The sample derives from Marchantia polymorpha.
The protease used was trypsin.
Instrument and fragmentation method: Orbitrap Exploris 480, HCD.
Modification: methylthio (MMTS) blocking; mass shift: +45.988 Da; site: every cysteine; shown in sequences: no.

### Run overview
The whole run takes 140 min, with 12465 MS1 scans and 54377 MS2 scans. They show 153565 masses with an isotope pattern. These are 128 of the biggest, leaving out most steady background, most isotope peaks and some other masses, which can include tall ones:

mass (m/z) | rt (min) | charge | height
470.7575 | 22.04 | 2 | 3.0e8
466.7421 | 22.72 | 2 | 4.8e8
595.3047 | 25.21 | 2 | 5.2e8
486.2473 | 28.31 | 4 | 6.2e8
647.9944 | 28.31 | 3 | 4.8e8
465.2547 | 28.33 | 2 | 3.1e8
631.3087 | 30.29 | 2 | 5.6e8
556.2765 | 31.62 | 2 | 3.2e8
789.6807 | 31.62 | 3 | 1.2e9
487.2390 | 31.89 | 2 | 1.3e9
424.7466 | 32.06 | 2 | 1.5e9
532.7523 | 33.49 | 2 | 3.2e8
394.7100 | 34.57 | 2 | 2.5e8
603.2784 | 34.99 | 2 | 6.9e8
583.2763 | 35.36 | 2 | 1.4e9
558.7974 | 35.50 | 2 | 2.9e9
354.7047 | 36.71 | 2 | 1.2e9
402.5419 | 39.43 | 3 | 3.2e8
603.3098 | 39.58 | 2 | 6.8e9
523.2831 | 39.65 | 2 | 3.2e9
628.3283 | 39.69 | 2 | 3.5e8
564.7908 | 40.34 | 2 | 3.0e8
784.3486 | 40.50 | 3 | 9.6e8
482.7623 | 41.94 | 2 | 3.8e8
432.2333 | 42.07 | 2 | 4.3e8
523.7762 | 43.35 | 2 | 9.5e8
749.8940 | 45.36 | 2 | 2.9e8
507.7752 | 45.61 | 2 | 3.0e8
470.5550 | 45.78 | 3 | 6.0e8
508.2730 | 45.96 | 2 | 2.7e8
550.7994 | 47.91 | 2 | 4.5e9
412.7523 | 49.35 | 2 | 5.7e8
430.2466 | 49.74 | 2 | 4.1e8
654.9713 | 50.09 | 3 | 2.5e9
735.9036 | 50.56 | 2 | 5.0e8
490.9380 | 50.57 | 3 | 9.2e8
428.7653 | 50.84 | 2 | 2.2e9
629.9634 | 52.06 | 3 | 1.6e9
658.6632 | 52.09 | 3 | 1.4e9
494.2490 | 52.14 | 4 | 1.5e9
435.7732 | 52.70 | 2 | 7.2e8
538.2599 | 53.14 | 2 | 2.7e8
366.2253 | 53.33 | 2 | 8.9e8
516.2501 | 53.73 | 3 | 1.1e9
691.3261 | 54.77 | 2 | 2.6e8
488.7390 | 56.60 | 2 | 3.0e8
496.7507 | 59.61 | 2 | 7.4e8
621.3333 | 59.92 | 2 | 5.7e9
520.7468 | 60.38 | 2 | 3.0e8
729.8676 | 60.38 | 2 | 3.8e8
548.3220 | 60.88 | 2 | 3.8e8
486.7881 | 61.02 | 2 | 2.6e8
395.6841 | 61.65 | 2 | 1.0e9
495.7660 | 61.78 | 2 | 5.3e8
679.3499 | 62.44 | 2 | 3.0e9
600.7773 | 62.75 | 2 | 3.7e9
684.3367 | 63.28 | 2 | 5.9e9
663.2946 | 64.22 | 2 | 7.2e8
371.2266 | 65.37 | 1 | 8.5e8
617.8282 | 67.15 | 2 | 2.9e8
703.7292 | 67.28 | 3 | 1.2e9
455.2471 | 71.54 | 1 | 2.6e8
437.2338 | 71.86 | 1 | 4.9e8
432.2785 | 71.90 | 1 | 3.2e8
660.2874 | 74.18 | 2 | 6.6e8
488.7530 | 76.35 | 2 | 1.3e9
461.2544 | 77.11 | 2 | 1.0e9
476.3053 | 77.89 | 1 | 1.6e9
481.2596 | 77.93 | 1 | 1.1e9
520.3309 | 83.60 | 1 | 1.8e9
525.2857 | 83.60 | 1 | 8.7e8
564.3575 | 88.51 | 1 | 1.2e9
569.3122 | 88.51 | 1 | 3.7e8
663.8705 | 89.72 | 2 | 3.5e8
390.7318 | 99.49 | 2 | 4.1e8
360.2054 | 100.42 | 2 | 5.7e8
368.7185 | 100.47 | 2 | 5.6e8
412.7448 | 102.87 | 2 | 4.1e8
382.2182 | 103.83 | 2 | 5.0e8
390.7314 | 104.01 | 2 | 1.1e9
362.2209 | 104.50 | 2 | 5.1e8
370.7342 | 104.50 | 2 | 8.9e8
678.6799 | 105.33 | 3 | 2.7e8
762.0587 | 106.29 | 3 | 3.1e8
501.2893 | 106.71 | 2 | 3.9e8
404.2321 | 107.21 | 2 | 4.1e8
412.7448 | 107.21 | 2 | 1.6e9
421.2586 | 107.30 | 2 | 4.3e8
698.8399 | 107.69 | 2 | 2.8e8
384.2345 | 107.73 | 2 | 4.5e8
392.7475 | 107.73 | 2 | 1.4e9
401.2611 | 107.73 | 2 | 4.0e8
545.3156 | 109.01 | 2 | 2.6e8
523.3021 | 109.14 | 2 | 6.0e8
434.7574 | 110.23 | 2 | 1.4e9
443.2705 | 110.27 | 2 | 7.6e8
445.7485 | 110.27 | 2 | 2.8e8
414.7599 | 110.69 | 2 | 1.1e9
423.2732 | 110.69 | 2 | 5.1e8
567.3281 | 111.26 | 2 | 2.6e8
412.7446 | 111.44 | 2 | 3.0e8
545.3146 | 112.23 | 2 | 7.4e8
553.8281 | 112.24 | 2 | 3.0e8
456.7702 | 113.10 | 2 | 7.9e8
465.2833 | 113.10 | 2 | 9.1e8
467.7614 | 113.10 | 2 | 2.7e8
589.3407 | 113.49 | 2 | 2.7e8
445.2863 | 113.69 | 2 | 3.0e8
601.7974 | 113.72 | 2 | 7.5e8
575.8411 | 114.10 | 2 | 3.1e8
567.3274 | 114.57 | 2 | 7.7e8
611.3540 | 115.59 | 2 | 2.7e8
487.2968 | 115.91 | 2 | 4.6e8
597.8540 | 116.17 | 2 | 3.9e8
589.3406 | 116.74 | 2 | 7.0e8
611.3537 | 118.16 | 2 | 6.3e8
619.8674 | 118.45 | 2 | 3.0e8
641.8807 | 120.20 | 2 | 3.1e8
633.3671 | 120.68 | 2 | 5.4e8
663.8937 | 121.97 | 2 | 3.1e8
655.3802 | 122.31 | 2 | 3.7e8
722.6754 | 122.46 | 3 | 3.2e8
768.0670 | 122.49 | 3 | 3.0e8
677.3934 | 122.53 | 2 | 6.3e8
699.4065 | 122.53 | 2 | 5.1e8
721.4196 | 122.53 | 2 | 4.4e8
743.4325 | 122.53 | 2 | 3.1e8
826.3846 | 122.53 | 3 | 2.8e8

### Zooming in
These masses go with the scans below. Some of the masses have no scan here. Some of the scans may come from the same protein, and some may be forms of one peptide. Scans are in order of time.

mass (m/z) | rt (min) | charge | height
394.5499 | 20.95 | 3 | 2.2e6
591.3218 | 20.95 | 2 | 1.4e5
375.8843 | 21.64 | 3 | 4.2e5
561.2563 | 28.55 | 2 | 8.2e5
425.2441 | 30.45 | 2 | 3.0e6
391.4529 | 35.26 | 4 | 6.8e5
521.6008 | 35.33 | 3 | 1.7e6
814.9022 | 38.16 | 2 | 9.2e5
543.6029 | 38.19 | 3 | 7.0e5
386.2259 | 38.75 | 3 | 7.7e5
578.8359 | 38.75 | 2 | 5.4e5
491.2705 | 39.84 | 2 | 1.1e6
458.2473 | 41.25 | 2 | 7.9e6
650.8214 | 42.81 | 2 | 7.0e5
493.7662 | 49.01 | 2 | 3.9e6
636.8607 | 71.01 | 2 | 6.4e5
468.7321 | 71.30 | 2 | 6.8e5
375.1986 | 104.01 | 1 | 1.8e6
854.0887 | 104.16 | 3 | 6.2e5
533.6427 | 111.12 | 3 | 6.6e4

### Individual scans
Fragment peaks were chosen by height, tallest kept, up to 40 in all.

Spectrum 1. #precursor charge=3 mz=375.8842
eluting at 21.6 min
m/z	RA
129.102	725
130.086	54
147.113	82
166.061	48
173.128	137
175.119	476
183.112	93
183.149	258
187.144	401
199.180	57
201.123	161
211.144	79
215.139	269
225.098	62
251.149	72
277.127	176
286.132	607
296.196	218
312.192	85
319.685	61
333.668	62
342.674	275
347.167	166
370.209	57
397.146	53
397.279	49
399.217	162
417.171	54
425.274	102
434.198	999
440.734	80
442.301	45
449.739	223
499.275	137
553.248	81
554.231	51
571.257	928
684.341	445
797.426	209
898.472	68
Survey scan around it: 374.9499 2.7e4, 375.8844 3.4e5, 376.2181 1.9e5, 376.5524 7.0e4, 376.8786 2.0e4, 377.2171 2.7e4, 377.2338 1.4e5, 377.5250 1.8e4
Explained peaks: y1 at 175.119, y3 at 347.167, y4 at 434.198, y5 at 571.257, y5 2+ at 286.132, y6 at 684.341, y6 2+ at 342.674, y7 at 797.426, y7 2+ at 399.217, y8 at 898.472, y8 2+ at 449.739, y9 2+ at 499.275, b4 at 442.301, y4-NH3 at 417.171, y5-H2O at 553.248, y5-NH3 at 554.231, y5-H2O 2+ at 277.127, y6-H2O 2+ at 333.668, y8-H2O 2+ at 440.734, b2-NH3 at 211.144, b3-NH3 at 312.192, b4-NH3 at 425.274, parent-NH3 3+ at 370.209, internal VT-CO at 173.128, internal VT-H2O at 183.112, internal TL-CO at 187.144, internal VT at 201.123, internal TL at 215.139, internal HS at 225.098, internal IH at 251.149, internal HSGD at 397.146
Hits: {"KVTLIHSGDR": "high, 99%"}

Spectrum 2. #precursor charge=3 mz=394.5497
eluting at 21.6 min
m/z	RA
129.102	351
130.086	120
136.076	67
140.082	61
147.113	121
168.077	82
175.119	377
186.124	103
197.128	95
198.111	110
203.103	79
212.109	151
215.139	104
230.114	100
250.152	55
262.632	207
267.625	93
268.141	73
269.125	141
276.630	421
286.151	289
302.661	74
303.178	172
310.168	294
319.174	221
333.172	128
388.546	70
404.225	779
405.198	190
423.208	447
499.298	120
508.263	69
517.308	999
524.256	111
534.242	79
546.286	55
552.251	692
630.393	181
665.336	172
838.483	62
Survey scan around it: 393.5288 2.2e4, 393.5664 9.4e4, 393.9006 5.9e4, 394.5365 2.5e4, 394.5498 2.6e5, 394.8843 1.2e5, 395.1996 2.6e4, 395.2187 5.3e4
Explained peaks: y1 at 175.119, y2 at 303.178, y3 at 404.225, y4 at 517.308, y5 at 630.393, b2 at 286.151, b3 at 423.208, b3 2+ at 212.109, b4 at 552.251, b4 2+ at 276.630, b5 at 665.336, b5 2+ at 333.172, y4-H2O at 499.298, y4-H2O 2+ at 250.152, b2-H2O at 268.141, b2-NH3 at 269.125, b3-H2O at 405.198, b3-H2O 2+ at 203.103, b4-H2O at 534.242, b4-H2O 2+ at 267.625, a4 at 524.256, parent-H2O 3+ at 388.546, internal LT-H2O at 197.128, internal LT at 215.139, internal TQ at 230.114
Hits: {"ERHEILTQR": "high, 99%"}

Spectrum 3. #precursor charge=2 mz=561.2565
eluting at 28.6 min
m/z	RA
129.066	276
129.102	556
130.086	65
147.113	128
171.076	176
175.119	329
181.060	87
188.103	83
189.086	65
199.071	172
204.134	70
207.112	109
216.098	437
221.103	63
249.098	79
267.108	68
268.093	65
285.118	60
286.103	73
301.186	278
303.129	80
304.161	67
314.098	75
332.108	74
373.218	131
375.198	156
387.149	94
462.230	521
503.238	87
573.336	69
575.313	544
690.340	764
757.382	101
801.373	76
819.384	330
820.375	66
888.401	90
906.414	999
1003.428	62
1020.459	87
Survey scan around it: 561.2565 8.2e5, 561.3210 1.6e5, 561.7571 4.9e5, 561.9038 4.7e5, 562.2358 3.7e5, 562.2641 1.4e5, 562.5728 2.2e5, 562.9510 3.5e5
Explained peaks: y1 at 175.119, y2 at 304.161, y3 at 375.198, y4 at 462.230, y5 at 575.313, y6 at 690.340, y7 at 819.384, y8 at 906.414, y9 at 1020.459, b2 at 216.098, b3 at 303.129, y7-H2O at 801.373, y8-H2O at 888.401, y9-NH3 at 1003.428, b2-NH3 at 199.071, b3-H2O at 285.118, b3-NH3 at 286.103, a2 at 188.103, internal SED-H2O at 314.098, internal SED at 332.108
Hits: {"TNSEDLSAER": "high, 99%"}

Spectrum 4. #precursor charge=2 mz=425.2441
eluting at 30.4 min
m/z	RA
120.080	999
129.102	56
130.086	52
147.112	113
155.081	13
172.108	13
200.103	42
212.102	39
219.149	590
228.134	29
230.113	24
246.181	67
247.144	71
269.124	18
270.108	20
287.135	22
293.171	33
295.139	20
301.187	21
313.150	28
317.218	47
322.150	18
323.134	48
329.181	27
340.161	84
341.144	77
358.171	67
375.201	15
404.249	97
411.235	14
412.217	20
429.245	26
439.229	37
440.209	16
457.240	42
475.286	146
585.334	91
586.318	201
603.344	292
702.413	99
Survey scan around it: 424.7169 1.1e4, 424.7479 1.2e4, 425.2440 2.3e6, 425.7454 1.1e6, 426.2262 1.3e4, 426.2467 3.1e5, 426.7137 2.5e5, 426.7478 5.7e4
Explained peaks: y1 at 147.112, y2 at 246.181, y3 at 317.218, y4 at 404.249, y5 at 475.286, y6 at 603.344, y7 at 702.413, b2 at 247.144, b3 at 375.201, y1-H2O at 129.102, y1-NH3 at 130.086, y6-H2O at 585.334, y6-NH3 at 586.318, y6-H2O 2+ at 293.171, b3-NH3 at 358.171, a2 at 219.149, internal QA-CO at 172.108, internal QA at 200.103, internal ASA-H2O at 212.102, internal VQ at 228.134, internal ASA at 230.113, internal QAS-H2O at 269.124, internal QAS at 287.135, internal ASAV at 329.181, immonium F at 120.080
Hits: {"FVQASAVK": "high, 99%"}

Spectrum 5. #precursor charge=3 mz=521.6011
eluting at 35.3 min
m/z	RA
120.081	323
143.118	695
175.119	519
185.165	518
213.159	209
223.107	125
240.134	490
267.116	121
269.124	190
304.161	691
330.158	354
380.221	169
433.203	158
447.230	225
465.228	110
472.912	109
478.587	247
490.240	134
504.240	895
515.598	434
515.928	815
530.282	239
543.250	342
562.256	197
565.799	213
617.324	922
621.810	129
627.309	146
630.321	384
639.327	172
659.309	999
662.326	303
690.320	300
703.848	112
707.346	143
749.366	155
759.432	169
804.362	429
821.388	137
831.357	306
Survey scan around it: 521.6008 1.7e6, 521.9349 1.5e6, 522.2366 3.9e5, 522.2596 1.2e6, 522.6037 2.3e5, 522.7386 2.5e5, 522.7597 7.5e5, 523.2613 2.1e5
Explained peaks: y1 at 175.119, y2 at 304.161, y3 at 433.203, y4 at 504.240, y5 at 617.324, y6 at 759.432, y6 2+ at 380.221, y10 2+ at 639.327, y11 3+ at 478.587, b4 at 543.250, b5 at 690.320, b6 at 804.362, b8 2+ at 530.282, b9 2+ at 565.799, b10 2+ at 630.321, b2-NH3 at 269.124, b7-NH3 2+ at 465.228, b10-NH3 2+ at 621.810, a5 at 662.326, parent-H2O 3+ at 515.598, parent-NH3 3+ at 515.928, immonium F at 120.081
Hits: {"EREQFNK[Methyl]LAEER": "fairly high, 90%"}

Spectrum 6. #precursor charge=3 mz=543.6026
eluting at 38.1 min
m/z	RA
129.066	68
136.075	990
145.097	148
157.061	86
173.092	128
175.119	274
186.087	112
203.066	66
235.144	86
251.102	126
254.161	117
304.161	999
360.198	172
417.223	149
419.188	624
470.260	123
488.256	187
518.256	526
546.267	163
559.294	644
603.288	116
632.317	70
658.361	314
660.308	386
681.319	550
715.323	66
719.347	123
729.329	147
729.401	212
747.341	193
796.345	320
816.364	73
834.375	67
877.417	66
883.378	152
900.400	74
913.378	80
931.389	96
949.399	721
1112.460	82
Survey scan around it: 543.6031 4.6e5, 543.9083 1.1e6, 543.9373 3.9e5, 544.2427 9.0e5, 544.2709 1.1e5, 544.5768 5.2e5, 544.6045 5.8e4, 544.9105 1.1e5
Explained peaks: y1 at 175.119, y3 at 360.198, y4 at 488.256, y5 at 559.294, y6 at 658.361, y7 at 729.401, b2 at 173.092, b8 at 715.323, b10 at 900.400, b10-NH3 at 883.378, a2 at 145.097
Hits: {"TAGPSTAEGQAVAQGQR": "high, 99%"}
Further peaks fit a co-eluting peptide: RPYEGGSSDYVDER (3+, m/z 543.91): b2 at 254.161, y2 at 304.161, b3 at 417.223, y3 at 419.188, y4 at 518.256, b4 at 546.267, b5 at 603.288, b6 at 660.308, y5 at 681.319, b7 at 747.341, y6 at 796.345, b8 at 834.375, b9 at 949.399, b10 at 1112.460

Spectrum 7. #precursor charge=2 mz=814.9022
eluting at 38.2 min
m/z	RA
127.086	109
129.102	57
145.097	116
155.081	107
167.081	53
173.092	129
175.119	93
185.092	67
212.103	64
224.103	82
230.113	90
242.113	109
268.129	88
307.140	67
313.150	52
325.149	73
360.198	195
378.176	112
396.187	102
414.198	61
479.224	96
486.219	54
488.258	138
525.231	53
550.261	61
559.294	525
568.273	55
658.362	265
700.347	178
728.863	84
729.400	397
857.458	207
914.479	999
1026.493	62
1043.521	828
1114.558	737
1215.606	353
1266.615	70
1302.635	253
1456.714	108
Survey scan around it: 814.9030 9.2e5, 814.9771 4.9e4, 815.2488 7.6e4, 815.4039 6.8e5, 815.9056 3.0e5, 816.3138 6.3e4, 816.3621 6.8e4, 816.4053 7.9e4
The same neutral mass as scan 6, at another charge and at about the same time. Recurring here: that scan's b2, y1, y3, y4, y5, y6 and y7.
Explained peaks: y1 at 175.119, y3 at 360.198, y4 at 488.258, y5 at 559.294, y6 at 658.362, y7 at 729.400, y8 at 857.458, y9 at 914.479, y10 at 1043.521, y11 at 1114.558, y12 at 1215.606, y13 at 1302.635, y14 2+ at 700.347, y15 at 1456.714, y15 2+ at 728.863, b2 at 173.092, b3 at 230.113, b5 at 414.198, y10-NH3 at 1026.493, b2-H2O at 155.081, b3-H2O at 212.103, b5-H2O at 396.187, b7-H2O at 568.273, a2 at 145.097, internal PS-H2O at 167.081, internal PS at 185.092, internal GPS-H2O at 224.103, internal GPS at 242.113, internal AGPS at 313.150, internal PSTAE at 486.219
Hits: {"TAGPSTAEGQAVAQGQR": "high, 99%"}

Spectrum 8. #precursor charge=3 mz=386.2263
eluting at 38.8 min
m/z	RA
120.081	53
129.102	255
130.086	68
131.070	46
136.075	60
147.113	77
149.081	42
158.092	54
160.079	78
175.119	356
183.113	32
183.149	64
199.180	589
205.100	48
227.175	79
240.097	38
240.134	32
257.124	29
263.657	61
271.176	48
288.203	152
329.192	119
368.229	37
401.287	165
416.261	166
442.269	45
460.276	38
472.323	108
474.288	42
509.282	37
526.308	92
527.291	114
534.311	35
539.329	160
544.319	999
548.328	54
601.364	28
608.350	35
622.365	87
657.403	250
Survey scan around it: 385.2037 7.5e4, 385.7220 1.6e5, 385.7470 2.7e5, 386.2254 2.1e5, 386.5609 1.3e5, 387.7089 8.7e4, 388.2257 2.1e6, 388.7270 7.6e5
Explained peaks: y1 at 175.119, y2 at 288.203, y3 at 401.287, y4 at 472.323, y5 at 601.364, b4 at 442.269, y1-NH3 at 158.092, y2-NH3 at 271.176
Hits: {"IKEANEALLR": "high, 99%"}

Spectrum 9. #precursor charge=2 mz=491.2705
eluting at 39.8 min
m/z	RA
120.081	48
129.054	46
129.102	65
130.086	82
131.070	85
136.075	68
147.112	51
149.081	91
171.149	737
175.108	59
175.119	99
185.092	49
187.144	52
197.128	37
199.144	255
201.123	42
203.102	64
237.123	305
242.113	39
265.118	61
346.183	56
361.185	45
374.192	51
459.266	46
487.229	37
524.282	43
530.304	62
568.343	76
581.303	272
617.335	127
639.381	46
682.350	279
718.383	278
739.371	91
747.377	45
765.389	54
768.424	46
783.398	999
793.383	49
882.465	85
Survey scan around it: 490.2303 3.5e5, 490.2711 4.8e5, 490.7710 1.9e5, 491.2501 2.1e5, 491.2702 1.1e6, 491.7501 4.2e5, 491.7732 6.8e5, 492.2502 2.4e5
Explained peaks: y1 at 175.119, y4 at 524.282, y5 at 581.303, y6 at 682.350, y7 at 783.398, y8 at 882.465, b2 at 199.144, y7-H2O at 765.389, a2 at 171.149, internal TT-CO at 175.108, internal TT-H2O at 185.092, internal VT at 201.123, internal TT at 203.102, immonium F at 120.081
Hits: {"VVTTGTTFR": "high, 99%"}

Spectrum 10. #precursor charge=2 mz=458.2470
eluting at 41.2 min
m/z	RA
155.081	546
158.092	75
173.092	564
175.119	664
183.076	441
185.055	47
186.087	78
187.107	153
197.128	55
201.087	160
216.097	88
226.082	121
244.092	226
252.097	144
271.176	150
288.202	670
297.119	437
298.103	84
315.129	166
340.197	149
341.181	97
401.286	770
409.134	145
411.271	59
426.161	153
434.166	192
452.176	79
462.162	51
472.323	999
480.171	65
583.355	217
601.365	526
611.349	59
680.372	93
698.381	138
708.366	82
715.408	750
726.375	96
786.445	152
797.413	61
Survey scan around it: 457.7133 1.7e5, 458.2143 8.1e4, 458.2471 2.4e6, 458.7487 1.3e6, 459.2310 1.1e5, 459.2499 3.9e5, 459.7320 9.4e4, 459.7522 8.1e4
Compared with scan 8, this peptide measures about 241.18 Da lighter. The peaks in common include that scan's y1, y2, y3, y4 and y5. Moved by the same mass: that scan's b4 to 201.087 (b2 here).
Explained peaks: y1 at 175.119, y2 at 288.202, y3 at 401.286, y4 at 472.323, y5 at 601.365, y6 at 715.408, y7 at 786.445, b2 at 201.087, b3 at 315.129, y1-NH3 at 158.092, y2-NH3 at 271.176, y5-H2O at 583.355, y6-NH3 at 698.381, b2-H2O at 183.076, b3-H2O at 297.119, b3-NH3 at 298.103, b4-H2O at 426.161, a2 at 173.092, internal AN at 186.087, internal NE-CO at 216.097, internal NE-H2O at 226.082, internal NE at 244.092
Hits: {"EANEALLR": "medium, 70%", "EANEALIR": "very low, 30%"}

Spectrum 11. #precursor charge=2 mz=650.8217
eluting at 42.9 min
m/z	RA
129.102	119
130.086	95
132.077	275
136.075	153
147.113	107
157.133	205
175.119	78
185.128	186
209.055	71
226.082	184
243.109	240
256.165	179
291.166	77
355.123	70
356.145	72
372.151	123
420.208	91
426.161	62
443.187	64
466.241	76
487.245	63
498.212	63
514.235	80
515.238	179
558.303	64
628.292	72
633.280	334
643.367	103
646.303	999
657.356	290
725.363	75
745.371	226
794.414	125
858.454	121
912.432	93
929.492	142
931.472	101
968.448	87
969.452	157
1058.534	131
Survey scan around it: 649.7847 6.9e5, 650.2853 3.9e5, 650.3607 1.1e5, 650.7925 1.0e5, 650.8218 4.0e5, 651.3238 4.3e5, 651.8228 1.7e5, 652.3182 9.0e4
Explained peaks: y1 at 147.113, y3 at 291.166, y4 at 420.208, y6 at 646.303, y7 at 745.371, y8 at 858.454, y9 at 929.492, y10 at 1058.534, b2 at 243.109, b3 at 372.151, b4 at 443.187, y1-H2O at 129.102, y1-NH3 at 130.086, y6-H2O at 628.292, b2-NH3 at 226.082, b3-NH3 at 355.123, b4-NH3 at 426.161, internal AL-CO at 157.133, internal AL at 185.128, internal PEE at 356.145
Hits: {"NQEALVPEEGSK": "high, 99%"}

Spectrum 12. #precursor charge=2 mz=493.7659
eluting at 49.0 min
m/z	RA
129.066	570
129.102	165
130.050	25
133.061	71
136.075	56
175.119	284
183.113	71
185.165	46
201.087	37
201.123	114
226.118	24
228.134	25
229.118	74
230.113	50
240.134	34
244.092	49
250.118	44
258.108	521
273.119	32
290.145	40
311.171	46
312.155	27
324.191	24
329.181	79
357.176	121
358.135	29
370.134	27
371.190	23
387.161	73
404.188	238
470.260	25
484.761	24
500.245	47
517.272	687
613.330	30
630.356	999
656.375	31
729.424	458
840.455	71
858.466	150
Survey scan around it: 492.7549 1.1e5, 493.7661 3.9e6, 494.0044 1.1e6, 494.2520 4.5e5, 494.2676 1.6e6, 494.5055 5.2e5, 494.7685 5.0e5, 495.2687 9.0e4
Explained peaks: y1 at 175.119, y2 at 290.145, y3 at 404.188, y4 at 517.272, y5 at 630.356, y6 at 729.424, y7 at 858.466, b2 at 129.066, b3 at 258.108, b4 at 357.176, b5 at 470.260, y2-NH3 at 273.119, y3-NH3 at 387.161, y4-NH3 at 500.245, y5-NH3 at 613.330, y7-H2O at 840.455, a3 at 230.113, a4 at 329.181, parent-H2O 2+ at 484.761, internal AE at 201.087, internal EV-CO at 201.123, internal LN at 228.134, internal EV at 229.118
Hits: {"GAEVILNDR": "high, 99%"}

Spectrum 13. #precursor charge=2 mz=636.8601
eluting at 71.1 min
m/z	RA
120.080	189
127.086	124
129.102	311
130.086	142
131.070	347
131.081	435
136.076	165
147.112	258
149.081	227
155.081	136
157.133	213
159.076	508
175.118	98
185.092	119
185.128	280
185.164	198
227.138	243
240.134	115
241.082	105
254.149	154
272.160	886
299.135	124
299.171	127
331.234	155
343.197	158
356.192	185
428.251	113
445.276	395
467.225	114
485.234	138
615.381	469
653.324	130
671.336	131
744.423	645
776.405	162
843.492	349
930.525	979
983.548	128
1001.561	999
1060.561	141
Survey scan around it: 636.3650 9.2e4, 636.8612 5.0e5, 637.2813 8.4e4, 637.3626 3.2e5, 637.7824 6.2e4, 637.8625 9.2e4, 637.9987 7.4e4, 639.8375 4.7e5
Explained peaks: y1 at 147.112, y3 at 331.234, y4 at 445.276, y6 at 615.381, y7 at 744.423, y8 at 843.492, y9 at 930.525, y10 at 1001.561, b2 at 159.076, b3 at 272.160, b4 at 343.197, y1-H2O at 129.102, y1-NH3 at 130.086, y4-NH3 at 428.251, y10-H2O at 983.548, b3-H2O at 254.149, a2 at 131.081, internal AI-CO at 157.133, internal AI at 185.128, internal INA at 299.171, internal GINA at 356.192
Hits: {"SAIASVEGINAIK": "high, 99%"}

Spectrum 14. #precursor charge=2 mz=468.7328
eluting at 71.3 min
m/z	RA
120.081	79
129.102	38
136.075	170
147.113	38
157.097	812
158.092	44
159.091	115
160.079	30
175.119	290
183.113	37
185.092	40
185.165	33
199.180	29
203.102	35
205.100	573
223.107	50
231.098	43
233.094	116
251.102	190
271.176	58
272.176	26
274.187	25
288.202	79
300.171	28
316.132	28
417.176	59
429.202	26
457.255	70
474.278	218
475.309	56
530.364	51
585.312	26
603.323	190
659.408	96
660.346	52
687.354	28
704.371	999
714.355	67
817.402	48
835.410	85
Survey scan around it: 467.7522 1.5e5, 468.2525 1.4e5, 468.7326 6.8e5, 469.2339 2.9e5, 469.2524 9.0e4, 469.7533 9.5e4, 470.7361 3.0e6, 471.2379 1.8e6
Explained peaks: y1 at 175.119, y2 at 288.202, y3 at 474.278, y4 at 603.323, y5 at 704.371, y6 at 835.410, b2 at 233.094, y1-NH3 at 158.092, y2-NH3 at 271.176, y3-NH3 at 457.255, y4-H2O at 585.312, y6-H2O at 817.402, b3-H2O at 316.132, a2 at 205.100, internal TE-CO at 203.102, internal TE at 231.098, internal WL-CO at 272.176, internal WL at 300.171, internal TEW at 417.176, immonium W at 159.091
Hits: {"TMTEWLR": "high, 99%"}

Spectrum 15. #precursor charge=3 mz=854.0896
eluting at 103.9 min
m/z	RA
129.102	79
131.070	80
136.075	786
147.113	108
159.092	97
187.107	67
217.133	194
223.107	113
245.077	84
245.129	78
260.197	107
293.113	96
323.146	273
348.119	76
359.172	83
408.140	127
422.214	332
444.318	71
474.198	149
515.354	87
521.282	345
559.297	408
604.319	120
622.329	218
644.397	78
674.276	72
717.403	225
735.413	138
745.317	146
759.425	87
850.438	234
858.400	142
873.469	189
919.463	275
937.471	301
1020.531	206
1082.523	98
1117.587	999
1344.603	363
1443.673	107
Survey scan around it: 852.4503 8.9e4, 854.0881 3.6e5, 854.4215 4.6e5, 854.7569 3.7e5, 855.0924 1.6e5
Explained peaks: y1 at 147.113, y2 at 260.197, y4 at 444.318, y5 at 515.354, y6 at 644.397, y7 at 759.425, y8 at 873.469, y9 at 1020.531, y10 at 1117.587, y10 2+ at 559.297, b3 at 323.146, b4 at 422.214, b5 at 521.282, b6 at 622.329, b7 at 735.413, b8 at 850.438, b9 at 937.471, b12 at 1344.603, b13 at 1443.673, y1-H2O at 129.102, b6-H2O at 604.319, b7-H2O at 717.403, b9-H2O at 919.463, b10-H2O at 1082.523, internal PF-CO at 217.133, internal ED at 245.077, internal PF at 245.129, internal YE at 293.113, internal PFN at 359.172, internal YED at 408.140, internal PFND at 474.198, internal PFNDEA at 674.276, immonium Y at 136.075
Hits: {"NAHVVTIDSYEDVPFNDEAALLK": "high, 99%"}

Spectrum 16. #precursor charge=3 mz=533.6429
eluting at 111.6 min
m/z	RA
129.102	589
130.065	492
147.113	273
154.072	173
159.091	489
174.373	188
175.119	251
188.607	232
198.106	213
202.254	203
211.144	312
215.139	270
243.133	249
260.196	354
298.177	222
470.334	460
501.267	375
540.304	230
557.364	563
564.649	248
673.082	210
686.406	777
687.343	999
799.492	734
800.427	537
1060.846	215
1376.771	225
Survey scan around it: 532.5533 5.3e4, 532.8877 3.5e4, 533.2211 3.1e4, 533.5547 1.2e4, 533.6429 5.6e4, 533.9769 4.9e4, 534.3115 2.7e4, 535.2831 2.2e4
Explained peaks: y1 at 147.113, y2 at 260.196, y4 at 470.334, y5 at 557.364, y6 at 686.406, y7 at 799.492, b5 at 501.267, b6 at 687.343, b7 at 800.427, y1-H2O at 129.102, internal PI at 211.144, internal LE-CO at 215.139, internal LE at 243.133, internal SPI at 298.177, immonium W at 159.091
Hits: {"KLGSDWLLESPILK": "high, 99%"}

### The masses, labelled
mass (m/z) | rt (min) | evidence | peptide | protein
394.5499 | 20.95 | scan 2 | ERHEILTQR | Uncharacterized protein (A0A176VHF4)
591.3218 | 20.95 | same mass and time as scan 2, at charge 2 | ERHEILTQR | Uncharacterized protein (A0A176VHF4)
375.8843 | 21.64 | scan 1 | KVTLIHSGDR | FAD/NAD(P)-binding domain-containing protein (A0AAF6B495)
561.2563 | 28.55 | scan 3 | TNSEDLSAER | Uncharacterized protein (A0A176VHF4)
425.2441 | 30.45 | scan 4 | FVQASAVK | FAD/NAD(P)-binding domain-containing protein (A0AAF6B495)
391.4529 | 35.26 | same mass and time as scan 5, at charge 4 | EREQFNK[Methyl]LAEER | Uncharacterized protein (A0A176VHF4)
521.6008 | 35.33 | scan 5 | EREQFNK[Methyl]LAEER | Uncharacterized protein (A0A176VHF4)
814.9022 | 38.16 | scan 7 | TAGPSTAEGQAVAQGQR | Uncharacterized protein (A0A176VHF4)
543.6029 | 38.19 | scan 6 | TAGPSTAEGQAVAQGQR | Uncharacterized protein (A0A176VHF4)
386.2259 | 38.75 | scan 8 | IKEANEALLR | Uncharacterized protein (A0A176VHF4)
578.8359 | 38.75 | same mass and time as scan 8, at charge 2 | IKEANEALLR | Uncharacterized protein (A0A176VHF4)
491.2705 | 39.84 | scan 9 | VVTTGTTFR | FAD/NAD(P)-binding domain-containing protein (A0AAF6B495)
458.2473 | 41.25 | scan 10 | EANEALLR (I or L uncertain) | Uncharacterized protein (A0A176VHF4)
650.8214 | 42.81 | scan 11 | NQEALVPEEGSK | Uncharacterized protein (A0A176VHF4)
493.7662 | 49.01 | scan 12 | GAEVILNDR | FAD/NAD(P)-binding domain-containing protein (A0AAF6B495)
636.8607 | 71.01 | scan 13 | SAIASVEGINAIK | Granulins domain-containing protein (A0A176W807)
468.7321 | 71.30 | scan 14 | TMTEWLR | Uncharacterized protein (A0A176VHF4)
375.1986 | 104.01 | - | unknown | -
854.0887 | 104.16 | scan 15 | NAHVVTIDSYEDVPFNDEAALLK | Granulins domain-containing protein (A0A176W807)
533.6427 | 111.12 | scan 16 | KLGSDWLLESPILK | FAD/NAD(P)-binding domain-containing protein (A0AAF6B495)

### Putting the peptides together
- Scans 1, 4, 9, 12 and 16: 5 peptides of FAD/NAD(P)-binding domain-containing protein (Mp_3g24240, A0AAF6B495). These scans cover residues 71-78, 98-106, 155-164, 185-193 and 224-237 of its 357 residues.
- Scans 2, 3, 5, 6, 7, 8, 10, 11 and 14: 8 peptides of Uncharacterized protein (AXG93_4751s1330, A0A176VHF4). These scans cover residues 709-715, 734-743, 786-797, 812-821, 836-844, 992-1008 and 1092-1103 of its 1469 residues.
- Scans 13 and 15: 2 peptides of Granulins domain-containing protein (AXG93_223s1220, A0A176W807). These scans cover residues 197-209 and 271-293 of its 502 residues.